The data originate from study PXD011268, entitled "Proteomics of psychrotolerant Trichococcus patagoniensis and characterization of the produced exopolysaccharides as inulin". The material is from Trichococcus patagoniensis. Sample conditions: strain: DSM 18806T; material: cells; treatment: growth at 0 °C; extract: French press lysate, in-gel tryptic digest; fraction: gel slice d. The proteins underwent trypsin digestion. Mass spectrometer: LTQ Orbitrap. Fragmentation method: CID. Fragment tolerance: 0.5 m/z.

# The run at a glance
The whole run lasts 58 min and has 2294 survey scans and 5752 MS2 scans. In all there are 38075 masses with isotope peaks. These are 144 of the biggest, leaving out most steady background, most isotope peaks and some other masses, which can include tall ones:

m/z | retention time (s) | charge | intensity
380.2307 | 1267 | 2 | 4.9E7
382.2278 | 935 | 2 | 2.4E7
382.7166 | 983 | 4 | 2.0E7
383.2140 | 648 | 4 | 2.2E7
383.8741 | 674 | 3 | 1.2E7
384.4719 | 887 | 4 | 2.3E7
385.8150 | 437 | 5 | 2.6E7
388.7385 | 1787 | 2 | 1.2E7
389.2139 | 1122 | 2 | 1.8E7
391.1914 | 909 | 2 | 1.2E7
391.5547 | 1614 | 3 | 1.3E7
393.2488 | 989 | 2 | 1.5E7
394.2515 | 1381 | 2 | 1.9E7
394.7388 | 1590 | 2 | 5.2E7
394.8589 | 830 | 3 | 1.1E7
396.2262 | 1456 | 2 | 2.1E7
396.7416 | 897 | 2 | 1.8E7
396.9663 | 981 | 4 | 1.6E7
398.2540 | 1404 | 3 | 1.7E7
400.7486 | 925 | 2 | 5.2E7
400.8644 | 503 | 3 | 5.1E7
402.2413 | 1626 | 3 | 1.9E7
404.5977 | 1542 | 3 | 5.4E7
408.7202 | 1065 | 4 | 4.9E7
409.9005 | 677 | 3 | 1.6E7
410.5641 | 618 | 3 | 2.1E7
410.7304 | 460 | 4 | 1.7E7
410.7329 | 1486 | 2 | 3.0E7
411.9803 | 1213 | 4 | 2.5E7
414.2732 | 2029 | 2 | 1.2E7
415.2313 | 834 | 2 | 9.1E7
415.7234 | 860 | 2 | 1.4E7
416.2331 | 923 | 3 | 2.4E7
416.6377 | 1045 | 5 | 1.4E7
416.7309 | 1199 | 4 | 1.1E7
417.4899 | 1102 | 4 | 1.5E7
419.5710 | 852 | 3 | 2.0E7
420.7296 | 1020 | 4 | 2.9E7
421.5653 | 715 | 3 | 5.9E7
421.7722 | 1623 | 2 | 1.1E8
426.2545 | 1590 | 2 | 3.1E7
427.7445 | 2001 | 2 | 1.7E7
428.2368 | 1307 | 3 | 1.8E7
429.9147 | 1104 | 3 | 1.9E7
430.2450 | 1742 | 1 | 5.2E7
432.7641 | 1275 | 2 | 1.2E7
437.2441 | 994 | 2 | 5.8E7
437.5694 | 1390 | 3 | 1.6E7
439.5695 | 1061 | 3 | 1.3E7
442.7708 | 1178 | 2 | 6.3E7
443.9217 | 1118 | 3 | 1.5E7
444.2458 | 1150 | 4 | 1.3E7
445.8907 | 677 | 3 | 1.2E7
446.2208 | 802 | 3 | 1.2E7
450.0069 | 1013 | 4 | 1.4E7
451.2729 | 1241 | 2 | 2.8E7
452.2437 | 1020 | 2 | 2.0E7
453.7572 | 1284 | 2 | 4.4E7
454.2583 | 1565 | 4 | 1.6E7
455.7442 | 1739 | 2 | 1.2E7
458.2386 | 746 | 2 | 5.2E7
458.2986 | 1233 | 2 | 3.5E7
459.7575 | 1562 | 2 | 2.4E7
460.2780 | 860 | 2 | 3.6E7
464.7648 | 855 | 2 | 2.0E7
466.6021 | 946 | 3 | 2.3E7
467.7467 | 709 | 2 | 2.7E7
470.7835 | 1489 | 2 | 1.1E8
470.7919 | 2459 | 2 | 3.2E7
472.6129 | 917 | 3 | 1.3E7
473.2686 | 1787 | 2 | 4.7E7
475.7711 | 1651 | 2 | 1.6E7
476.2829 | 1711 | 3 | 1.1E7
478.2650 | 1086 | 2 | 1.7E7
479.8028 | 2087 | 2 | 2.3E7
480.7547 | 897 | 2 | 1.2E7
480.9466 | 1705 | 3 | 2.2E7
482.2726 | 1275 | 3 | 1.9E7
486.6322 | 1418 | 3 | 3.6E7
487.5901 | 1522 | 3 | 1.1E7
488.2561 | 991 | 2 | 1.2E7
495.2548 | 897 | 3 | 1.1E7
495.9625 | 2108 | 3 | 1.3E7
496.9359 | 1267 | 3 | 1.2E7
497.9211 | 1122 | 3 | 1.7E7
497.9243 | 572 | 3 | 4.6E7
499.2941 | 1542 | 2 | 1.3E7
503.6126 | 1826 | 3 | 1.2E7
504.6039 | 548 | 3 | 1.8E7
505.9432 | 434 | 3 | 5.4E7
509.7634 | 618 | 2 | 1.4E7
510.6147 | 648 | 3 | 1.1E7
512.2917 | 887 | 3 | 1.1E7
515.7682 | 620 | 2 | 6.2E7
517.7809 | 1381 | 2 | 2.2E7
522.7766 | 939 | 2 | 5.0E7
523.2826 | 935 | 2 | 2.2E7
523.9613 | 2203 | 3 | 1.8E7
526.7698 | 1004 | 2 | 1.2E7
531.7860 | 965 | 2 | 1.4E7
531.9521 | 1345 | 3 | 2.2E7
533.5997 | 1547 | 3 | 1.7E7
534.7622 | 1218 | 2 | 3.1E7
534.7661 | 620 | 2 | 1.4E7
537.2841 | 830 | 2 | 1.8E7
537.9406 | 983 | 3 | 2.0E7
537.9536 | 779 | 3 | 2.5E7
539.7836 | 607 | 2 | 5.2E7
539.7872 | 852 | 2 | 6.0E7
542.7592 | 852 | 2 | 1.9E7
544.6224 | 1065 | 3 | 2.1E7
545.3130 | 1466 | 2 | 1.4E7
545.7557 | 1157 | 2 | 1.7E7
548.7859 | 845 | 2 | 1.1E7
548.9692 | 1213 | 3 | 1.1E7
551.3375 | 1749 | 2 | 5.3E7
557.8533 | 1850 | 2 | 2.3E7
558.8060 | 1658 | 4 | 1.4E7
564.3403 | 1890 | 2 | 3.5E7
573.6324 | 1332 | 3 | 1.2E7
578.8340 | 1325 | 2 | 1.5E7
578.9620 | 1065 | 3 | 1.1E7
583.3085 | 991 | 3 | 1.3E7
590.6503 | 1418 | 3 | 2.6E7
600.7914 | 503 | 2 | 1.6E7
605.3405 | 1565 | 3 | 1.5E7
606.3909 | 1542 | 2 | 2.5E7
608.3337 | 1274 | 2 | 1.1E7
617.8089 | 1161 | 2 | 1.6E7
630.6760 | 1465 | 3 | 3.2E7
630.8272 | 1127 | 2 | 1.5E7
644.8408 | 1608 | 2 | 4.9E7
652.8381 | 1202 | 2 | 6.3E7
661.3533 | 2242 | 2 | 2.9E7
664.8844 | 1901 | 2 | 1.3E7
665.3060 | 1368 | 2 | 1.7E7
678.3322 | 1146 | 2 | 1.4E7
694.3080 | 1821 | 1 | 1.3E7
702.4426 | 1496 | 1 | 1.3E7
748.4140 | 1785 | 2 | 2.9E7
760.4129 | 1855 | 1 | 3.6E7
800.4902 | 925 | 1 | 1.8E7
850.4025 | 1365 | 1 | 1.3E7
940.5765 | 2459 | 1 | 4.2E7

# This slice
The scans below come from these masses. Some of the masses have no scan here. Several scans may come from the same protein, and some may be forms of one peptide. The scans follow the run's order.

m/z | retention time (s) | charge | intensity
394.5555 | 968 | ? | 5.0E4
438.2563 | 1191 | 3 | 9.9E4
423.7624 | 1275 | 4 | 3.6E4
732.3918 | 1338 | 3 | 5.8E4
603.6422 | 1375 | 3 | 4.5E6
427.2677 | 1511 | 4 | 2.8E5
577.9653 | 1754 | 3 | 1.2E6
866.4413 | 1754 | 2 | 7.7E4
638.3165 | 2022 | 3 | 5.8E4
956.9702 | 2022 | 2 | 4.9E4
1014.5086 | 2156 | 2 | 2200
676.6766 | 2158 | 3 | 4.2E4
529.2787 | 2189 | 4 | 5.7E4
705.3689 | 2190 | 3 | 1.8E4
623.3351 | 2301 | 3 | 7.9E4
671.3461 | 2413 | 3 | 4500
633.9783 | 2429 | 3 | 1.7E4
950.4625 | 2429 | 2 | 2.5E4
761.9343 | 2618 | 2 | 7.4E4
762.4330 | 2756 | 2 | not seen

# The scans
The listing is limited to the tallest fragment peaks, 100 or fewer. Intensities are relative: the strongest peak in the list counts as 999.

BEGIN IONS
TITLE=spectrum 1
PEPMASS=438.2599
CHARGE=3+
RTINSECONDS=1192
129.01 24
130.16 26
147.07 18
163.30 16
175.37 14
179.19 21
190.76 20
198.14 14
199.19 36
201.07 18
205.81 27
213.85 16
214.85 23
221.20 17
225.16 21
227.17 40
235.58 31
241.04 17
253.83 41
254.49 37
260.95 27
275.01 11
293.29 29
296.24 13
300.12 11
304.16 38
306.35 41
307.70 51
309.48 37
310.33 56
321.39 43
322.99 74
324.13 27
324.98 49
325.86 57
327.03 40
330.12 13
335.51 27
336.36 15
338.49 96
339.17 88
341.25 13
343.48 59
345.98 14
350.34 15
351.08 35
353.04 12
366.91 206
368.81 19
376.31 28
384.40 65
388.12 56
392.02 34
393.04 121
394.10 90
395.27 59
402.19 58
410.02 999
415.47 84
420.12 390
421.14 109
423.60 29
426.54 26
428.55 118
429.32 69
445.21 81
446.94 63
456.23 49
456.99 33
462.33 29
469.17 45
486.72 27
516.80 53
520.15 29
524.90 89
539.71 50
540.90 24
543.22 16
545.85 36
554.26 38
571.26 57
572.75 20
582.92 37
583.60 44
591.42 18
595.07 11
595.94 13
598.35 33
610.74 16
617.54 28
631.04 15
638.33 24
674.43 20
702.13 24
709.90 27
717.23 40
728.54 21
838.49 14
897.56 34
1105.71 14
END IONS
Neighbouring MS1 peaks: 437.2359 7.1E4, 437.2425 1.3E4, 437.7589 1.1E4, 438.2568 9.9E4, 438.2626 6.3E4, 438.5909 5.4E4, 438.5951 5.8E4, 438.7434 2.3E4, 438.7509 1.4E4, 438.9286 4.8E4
Likeliest peptide: unknown

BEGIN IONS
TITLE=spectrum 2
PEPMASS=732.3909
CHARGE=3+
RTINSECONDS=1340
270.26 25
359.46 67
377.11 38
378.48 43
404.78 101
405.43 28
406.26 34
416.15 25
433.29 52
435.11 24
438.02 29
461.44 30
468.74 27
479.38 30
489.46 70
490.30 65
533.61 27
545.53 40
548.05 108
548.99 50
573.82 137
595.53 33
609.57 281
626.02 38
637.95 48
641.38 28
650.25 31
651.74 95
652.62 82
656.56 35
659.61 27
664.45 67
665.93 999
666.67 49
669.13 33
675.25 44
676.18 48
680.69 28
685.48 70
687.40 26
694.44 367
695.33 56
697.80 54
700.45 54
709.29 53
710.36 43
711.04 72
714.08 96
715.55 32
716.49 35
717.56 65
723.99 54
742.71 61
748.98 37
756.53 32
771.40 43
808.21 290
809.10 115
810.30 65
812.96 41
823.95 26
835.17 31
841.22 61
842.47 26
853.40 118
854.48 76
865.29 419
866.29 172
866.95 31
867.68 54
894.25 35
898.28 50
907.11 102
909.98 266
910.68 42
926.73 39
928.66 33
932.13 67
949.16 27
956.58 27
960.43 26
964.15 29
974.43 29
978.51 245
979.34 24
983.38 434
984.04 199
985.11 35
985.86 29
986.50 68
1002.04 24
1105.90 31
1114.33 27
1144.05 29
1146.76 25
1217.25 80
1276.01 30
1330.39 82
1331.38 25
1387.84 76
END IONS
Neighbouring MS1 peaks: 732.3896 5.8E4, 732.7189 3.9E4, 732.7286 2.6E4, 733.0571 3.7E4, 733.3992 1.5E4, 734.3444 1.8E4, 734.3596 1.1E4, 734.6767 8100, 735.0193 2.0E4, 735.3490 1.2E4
Likeliest peptide: TKFISSDKAPAAIGPYSQGTR
Confidence: 0.99
Ion assignments:
  548.05 y5
  711.04 y6
  808.21 y7
  404.78 y7^2
  865.29 y8
  853.40 y17^2
  909.98 y18^2
  983.38 y19^2
  377.11 b3
  907.11 b8
  573.82 b11^2
  1330.39 b13
  665.93 b13^2
  694.44 b14^2
  609.57 y12^2 or b12^2
  978.51 b9 or y9
  1217.25 y12 or b12
  548.99 y5+i
  809.10 y7+i
  866.29 y8+i
  1331.38 b13+i

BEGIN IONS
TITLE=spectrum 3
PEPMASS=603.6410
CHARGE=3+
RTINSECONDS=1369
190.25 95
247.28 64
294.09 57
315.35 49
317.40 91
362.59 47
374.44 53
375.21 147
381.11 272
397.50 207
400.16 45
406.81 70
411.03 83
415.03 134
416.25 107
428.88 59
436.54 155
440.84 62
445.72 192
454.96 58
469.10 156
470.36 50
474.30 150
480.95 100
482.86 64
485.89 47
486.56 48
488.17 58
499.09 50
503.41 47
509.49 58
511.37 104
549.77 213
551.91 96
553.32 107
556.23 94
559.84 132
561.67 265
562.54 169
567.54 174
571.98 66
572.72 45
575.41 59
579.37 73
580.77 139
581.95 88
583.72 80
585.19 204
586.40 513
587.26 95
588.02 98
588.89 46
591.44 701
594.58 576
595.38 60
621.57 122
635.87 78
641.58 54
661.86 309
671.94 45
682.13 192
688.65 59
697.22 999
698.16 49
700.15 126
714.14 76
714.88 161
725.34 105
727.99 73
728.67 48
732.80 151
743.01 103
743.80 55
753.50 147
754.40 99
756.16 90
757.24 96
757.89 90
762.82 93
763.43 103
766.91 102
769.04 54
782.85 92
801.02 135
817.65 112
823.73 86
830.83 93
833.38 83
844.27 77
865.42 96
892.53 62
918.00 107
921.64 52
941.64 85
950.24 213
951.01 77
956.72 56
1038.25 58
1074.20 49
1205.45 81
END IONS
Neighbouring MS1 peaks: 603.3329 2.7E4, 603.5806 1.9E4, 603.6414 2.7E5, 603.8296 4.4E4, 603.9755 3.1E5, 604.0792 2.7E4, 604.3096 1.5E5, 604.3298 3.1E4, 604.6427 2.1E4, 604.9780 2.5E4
Likeliest peptide: unidentified

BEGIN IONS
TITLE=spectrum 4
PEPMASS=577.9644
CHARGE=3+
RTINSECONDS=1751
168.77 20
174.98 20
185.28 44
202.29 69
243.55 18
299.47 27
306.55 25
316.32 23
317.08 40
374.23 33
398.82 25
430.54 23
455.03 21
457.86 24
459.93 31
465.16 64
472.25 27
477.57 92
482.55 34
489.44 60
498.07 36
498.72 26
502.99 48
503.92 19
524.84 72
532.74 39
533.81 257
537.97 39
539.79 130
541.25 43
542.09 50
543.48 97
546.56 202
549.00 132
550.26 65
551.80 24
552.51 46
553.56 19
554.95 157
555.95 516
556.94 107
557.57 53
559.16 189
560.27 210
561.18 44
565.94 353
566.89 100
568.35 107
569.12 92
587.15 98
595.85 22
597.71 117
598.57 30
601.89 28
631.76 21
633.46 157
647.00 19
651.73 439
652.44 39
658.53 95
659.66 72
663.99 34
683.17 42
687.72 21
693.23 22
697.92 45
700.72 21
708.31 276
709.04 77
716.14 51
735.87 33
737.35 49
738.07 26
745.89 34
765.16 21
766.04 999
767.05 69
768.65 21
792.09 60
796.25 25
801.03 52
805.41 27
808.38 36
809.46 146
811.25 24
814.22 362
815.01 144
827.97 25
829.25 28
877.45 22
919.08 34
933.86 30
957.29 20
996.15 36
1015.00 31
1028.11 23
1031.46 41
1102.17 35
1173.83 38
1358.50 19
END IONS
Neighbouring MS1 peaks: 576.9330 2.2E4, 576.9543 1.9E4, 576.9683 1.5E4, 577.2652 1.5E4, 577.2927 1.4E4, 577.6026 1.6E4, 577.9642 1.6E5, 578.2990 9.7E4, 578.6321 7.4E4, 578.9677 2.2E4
Likeliest peptide: NSDIEAAIAEQSEKVK
Confidence: 0.99
Ion assignments:
  374.23 y3
  459.93 y8^2
  1031.46 y9
  551.80 y10^2
  587.15 y11^2
  651.73 y12^2
  708.31 y13^2
  766.04 y14^2
  809.46 y15^2
  317.08 b3
  559.16 b5
  814.22 b8
  1358.50 b13
  541.25 b5-H2O

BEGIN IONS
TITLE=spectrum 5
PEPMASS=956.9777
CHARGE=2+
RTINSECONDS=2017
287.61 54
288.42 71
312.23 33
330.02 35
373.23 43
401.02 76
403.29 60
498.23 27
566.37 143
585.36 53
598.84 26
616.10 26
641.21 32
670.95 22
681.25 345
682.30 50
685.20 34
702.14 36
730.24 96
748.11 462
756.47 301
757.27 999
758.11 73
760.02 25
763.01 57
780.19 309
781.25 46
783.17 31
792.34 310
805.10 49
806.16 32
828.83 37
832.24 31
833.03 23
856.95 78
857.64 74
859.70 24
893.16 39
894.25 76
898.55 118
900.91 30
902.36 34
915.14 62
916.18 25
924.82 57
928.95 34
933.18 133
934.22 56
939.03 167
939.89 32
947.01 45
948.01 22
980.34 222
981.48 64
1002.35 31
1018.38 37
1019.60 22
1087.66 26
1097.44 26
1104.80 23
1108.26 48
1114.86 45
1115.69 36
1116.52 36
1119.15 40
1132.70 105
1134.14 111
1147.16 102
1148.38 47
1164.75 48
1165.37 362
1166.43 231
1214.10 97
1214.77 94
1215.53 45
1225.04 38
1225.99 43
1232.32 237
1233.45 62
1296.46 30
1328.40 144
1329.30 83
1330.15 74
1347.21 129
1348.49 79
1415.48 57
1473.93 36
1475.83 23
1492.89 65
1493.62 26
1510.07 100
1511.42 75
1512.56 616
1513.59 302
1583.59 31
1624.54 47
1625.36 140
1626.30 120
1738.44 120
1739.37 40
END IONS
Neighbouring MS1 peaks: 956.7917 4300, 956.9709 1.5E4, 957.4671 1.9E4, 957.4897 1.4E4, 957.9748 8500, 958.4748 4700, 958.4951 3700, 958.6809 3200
Likeliest peptide: LSEAPSYGQSIVDYDIR
Confidence: 0.99
Ion assignments:
  566.37 y4
  681.25 y5
  780.19 y6
  893.16 y7
  980.34 y8
  1108.26 y9
  1165.37 y10
  1328.40 y11
  1415.48 y12
  1512.56 y13
  757.27 y13^2
  1583.59 y14
  792.34 y14^2
  330.02 b3
  401.02 b4
  498.23 b5
  748.11 b7
  805.10 b8
  933.18 b9
  1232.32 b12
  1347.21 b13
  1625.36 b15
  1738.44 b16
  730.24 b7-H2O
  915.14 b9-H2O
  1002.35 b10-H2O
  682.30 y5+i
  781.25 y6+i
  806.16 b8+i
  934.22 b9+i
  981.48 y8+i
  1166.43 y10+i
  1233.45 b12+i
  1329.30 y11+i
  1513.59 y13+i
  1626.30 b15+i
  1739.37 b16+i

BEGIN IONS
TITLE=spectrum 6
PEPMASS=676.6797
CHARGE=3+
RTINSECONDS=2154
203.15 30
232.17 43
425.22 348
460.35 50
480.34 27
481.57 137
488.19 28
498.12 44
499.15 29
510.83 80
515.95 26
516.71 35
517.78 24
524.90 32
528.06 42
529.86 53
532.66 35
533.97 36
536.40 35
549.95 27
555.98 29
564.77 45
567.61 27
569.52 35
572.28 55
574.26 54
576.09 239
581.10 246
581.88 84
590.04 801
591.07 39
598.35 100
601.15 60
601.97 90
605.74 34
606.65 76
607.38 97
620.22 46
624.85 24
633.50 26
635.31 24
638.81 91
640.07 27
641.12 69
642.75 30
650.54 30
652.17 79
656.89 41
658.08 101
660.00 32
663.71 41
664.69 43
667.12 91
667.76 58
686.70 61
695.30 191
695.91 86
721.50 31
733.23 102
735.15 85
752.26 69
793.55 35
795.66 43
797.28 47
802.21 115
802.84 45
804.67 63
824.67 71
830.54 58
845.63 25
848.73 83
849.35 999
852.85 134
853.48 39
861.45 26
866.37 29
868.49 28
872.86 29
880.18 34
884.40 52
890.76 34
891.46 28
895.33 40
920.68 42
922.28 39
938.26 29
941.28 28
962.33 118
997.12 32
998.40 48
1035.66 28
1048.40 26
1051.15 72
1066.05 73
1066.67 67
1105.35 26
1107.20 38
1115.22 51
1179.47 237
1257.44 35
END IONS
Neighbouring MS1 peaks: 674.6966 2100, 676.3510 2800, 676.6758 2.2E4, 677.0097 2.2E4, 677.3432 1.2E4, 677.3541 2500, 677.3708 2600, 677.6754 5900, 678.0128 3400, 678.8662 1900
Likeliest peptide: KNGFIFSSGQLPIDM(ox)ETK
Confidence: 0.99
Ion assignments:
  752.26 y6
  849.35 y7
  425.22 y7^2
  962.33 y8
  481.57 y8^2
  938.26 b9
  1179.47 b11
  590.04 b11^2
  638.81 b12^2
  695.30 b13^2
  581.10 b11-H2O^2
  735.15 y13^2 or y6-NH3

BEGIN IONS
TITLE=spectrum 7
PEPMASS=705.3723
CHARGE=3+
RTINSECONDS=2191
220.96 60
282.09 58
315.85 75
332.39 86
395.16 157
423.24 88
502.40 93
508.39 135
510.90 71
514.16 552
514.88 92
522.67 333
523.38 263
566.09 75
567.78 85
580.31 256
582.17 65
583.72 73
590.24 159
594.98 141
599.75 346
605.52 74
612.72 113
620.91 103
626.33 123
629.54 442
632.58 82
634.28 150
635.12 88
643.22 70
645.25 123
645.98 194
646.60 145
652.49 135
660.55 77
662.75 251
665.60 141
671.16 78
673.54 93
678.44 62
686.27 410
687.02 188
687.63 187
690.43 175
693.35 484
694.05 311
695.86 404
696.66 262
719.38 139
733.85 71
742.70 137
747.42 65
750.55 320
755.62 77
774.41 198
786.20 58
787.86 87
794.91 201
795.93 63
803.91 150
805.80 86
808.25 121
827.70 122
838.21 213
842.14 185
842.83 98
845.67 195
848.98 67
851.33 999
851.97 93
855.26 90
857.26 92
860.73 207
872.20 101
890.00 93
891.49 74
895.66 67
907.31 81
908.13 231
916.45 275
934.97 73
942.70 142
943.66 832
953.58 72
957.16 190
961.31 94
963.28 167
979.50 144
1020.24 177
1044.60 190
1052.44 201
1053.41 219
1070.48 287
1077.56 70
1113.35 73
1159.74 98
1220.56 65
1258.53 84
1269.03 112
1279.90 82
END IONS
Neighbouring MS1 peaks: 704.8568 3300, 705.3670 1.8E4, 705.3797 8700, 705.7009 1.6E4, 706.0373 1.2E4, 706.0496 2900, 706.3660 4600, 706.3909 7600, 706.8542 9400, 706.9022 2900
Likeliest peptide: EVALSDKLVDQAAEHIYGR
Confidence: 0.99
Ion assignments:
  395.16 y3
  508.39 y4
  645.25 y5
  774.41 y6
  423.24 y7^2
  916.45 y8
  1044.60 y9
  522.67 y9^2
  1159.74 y10
  580.31 y10^2
  1258.53 y11
  686.27 y12^2
  750.55 y13^2
  808.25 y14^2
  851.33 y15^2
  908.13 y16^2
  943.66 y17^2
  1070.48 b10
  599.75 b11^2
  671.16 b13^2
  803.91 b15^2
  860.73 b16^2
  282.09 b3-H2O
  629.54 y17^3 or y11^2

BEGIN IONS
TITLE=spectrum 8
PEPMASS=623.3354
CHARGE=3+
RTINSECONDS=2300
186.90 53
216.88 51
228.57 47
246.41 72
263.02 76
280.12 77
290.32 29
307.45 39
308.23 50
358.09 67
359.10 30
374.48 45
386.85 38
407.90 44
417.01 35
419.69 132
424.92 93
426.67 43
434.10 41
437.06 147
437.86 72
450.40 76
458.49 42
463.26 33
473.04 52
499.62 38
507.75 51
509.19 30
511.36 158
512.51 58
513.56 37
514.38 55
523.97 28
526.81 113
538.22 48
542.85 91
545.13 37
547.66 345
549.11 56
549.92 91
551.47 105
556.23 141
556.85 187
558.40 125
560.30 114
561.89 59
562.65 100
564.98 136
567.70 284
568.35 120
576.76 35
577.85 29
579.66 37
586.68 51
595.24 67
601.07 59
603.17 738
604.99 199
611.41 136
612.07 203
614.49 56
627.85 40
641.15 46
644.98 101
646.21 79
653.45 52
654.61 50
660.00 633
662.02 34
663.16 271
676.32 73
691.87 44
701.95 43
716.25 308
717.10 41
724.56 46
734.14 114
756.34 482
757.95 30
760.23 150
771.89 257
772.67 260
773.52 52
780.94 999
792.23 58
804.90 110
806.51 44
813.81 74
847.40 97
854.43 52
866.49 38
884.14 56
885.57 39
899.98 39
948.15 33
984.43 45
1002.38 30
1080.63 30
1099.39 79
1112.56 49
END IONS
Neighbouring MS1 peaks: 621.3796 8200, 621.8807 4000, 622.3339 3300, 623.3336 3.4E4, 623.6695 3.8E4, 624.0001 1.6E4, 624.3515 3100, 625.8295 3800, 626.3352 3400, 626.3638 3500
Likeliest peptide: C(cam)FELIALHQPVTGNLR
Confidence: 0.99
Ion assignments:
  560.30 y5
  756.34 y7
  511.36 y9^2
  567.70 y10^2
  603.17 y11^2
  660.00 y12^2
  780.94 y14^2
  854.43 y15^2
  437.06 b3
  549.92 b4
  663.16 b5
  984.43 b8
  1112.56 b9
  556.85 b9^2
  771.89 y14-H2O^2
  547.66 b9-H2O^2
  716.25 y13^2 or b6-H2O
  734.14 b6 or b13^2
  847.40 b7 or b15^2

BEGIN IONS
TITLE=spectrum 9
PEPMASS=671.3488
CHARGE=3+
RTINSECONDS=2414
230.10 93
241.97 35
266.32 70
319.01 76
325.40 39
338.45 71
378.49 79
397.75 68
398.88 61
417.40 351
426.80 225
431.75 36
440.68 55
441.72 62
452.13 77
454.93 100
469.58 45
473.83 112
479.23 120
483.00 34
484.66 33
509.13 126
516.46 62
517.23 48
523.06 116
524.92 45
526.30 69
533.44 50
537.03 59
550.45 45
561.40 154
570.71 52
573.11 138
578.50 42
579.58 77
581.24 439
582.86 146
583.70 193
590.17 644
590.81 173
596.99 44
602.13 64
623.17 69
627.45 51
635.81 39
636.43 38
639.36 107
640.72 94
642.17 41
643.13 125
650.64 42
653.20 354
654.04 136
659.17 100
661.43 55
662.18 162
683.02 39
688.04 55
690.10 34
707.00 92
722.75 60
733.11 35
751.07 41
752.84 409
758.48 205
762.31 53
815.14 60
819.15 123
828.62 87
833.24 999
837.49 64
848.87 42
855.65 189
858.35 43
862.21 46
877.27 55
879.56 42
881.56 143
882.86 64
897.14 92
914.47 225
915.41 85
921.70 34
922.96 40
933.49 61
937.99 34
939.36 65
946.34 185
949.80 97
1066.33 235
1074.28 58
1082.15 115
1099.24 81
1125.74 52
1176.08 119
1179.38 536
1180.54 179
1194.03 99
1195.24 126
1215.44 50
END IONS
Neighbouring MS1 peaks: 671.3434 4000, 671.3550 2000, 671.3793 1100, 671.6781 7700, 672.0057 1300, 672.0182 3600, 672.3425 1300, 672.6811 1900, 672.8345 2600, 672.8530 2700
Compared with scan 6, the neutral mass is about 15.99 Da lighter. Shared peaks include scan 6's b11 and b11^2. Shifted by that mass, divided by the ion's charge: that scan's y7 to 833.24, y7^2 to 417.40, y8 to 946.34, y8^2 to 473.83.
Likeliest peptide: KNGFIFSSGQLPIDMETK
Confidence: 0.99
Ion assignments:
  623.17 y5
  833.24 y7
  417.40 y7^2
  946.34 y8
  473.83 y8^2
  1074.28 y9
  653.20 y12^2
  469.58 b9^2
  1066.33 b10
  1179.38 b11
  590.17 b11^2
  752.84 b14^2
  882.86 b16^2
  230.10 y2-H2O
  581.24 b11-H2O^2
  1180.54 b11+i

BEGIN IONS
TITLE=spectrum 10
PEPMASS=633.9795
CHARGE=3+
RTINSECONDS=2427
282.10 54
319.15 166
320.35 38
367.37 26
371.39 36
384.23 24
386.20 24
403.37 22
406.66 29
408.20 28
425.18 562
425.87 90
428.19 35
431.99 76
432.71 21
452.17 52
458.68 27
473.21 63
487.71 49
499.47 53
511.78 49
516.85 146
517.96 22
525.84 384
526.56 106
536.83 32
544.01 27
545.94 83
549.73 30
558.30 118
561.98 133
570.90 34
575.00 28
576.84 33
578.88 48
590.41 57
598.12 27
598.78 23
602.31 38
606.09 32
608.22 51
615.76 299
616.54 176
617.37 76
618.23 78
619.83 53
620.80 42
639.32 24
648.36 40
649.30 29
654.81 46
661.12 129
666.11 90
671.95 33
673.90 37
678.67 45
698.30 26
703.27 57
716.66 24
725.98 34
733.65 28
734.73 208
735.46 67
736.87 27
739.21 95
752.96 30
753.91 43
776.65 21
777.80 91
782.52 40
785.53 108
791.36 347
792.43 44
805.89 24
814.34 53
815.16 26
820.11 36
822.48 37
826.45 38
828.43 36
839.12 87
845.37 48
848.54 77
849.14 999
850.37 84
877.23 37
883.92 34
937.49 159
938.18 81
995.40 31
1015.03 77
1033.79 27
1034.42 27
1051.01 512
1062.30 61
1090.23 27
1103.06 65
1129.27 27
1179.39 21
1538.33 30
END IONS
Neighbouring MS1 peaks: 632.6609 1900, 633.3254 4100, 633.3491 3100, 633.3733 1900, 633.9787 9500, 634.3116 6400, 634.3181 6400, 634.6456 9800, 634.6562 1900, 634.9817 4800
Relative to scan 6, the neutral mass is about 128.10 Da lighter. Recurring here: that scan's y7 and y7^2. Moved by the same mass, divided by the ion's charge: scan 6's b11^2 to 525.84 (b10^2 here).
Likeliest peptide: NGFIFSSGQLPIDM(ox)ETK
Confidence: 0.99
Ion assignments:
  849.14 y7
  425.18 y7^2
  1090.23 y9
  545.94 y9^2
  661.12 y12^2
  734.73 y13^2
  791.36 y14^2
  319.15 b3
  431.99 b4
  666.11 b6
  938.18 b9
  525.84 b10^2
  561.98 b5-NH3

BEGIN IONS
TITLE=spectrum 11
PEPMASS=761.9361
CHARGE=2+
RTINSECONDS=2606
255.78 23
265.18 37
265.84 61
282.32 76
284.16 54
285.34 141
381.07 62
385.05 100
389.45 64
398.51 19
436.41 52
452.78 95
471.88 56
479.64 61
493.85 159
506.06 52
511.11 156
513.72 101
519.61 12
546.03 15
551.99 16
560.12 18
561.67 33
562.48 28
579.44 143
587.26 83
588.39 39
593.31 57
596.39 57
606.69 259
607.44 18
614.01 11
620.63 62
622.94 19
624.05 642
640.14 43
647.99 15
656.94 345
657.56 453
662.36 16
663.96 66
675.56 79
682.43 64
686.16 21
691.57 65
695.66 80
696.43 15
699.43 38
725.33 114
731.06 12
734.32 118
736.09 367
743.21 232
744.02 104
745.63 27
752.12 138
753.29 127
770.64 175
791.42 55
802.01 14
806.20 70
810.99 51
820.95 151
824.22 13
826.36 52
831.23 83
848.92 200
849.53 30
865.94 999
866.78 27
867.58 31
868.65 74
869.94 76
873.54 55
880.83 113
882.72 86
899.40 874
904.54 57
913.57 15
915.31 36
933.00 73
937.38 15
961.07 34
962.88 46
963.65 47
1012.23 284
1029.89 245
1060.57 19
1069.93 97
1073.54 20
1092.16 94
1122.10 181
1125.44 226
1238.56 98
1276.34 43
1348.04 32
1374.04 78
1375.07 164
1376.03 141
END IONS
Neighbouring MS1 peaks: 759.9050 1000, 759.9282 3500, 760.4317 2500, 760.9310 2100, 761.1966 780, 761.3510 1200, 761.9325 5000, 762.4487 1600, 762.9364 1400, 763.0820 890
Likeliest peptide: NGLLLIELPQEQR
Confidence: 0.99
Ion assignments:
  560.12 y4
  657.56 y5
  899.40 y7
  1012.23 y8
  1125.44 y9
  1238.56 y10
  511.11 b5
  624.05 b6
  640.14 y5-NH3
  381.07 b4-NH3
  1073.54 b10-H2O
  725.33 a7

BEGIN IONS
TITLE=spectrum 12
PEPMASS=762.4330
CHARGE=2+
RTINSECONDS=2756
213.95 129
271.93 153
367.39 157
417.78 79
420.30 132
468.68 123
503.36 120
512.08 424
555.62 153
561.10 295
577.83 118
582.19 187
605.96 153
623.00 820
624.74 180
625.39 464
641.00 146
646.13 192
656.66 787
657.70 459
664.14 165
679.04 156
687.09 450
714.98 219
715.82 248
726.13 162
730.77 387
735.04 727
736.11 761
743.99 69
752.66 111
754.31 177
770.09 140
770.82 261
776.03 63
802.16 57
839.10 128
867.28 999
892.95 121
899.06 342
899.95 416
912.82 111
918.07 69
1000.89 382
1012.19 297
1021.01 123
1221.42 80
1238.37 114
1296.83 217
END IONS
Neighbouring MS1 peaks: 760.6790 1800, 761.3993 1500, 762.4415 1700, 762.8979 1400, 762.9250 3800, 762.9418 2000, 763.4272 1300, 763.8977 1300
Against scan 11, this peptide measures about 0.99 Da heavier. Recurring here: that scan's y7, y8 and y10.
Likeliest peptide: N(deam)GLLLIELPQEQR
Confidence: 0.95
Ion assignments:
  770.09 y6
  899.06 y7
  1012.19 y8
  1238.37 y10
  512.08 b5
  625.39 b6
  754.31 b7
  867.28 b8
  1221.42 b11

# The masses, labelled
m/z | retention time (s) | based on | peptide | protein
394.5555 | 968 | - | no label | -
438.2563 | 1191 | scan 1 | no label | -
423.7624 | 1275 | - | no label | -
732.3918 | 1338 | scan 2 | TKFISSDKAPAAIGPYSQGTR | 2-iminobutanoate/2-iminopropanoate deaminase (A0A2T5IMY2)
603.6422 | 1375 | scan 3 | no label | -
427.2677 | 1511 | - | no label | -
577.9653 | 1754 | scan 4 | NSDIEAAIAEQSEKVK | Phosphate-specific transport system accessory protein PhoU (A0A2T5IMH4)
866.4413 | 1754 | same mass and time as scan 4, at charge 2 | NSDIEAAIAEQSEKVK | Phosphate-specific transport system accessory protein PhoU (A0A2T5IMH4)
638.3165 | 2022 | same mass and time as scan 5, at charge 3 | LSEAPSYGQSIVDYDIR | Sporulation initiation inhibitor protein Soj (A0A2T5IIF2)
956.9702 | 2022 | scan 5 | LSEAPSYGQSIVDYDIR | Sporulation initiation inhibitor protein Soj (A0A2T5IIF2)
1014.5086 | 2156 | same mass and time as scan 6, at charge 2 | KNGFIFSSGQLPIDM(ox)ETK | 2-iminobutanoate/2-iminopropanoate deaminase (A0A2T5IMY2)
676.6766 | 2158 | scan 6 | KNGFIFSSGQLPIDM(ox)ETK | 2-iminobutanoate/2-iminopropanoate deaminase (A0A2T5IMY2)
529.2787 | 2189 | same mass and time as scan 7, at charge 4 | EVALSDKLVDQAAEHIYGR | Phosphate-specific transport system accessory protein PhoU (A0A2T5IMH4)
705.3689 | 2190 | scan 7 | EVALSDKLVDQAAEHIYGR | Phosphate-specific transport system accessory protein PhoU (A0A2T5IMH4)
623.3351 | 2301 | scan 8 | C(cam)FELIALHQPVTGNLR | Phosphate-specific transport system accessory protein PhoU (A0A2T5IMH4)
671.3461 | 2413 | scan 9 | KNGFIFSSGQLPIDMETK | 2-iminobutanoate/2-iminopropanoate deaminase (A0A2T5IMY2)
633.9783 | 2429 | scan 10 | NGFIFSSGQLPIDM(ox)ETK | 2-iminobutanoate/2-iminopropanoate deaminase (A0A2T5IMY2)
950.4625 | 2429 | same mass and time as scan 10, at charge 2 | NGFIFSSGQLPIDM(ox)ETK | 2-iminobutanoate/2-iminopropanoate deaminase (A0A2T5IMY2)
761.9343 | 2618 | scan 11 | NGLLLIELPQEQR | leuD
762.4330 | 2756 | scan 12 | N(deam)GLLLIELPQEQR | leuD

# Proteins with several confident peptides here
- Scans 2, 6, 9 and 10: 3 peptides of 2-iminobutanoate/2-iminopropanoate deaminase (C8U37_10514, A0A2T5IMY2). These scans cover residues 2-40 of its 125 residues.
- Scans 4, 7 and 8: 3 peptides of Phosphate-specific transport system accessory protein PhoU (C8U37_106149, A0A2T5IMH4). These scans cover residues 63-78, 113-128 and 148-166 of its 224 residues.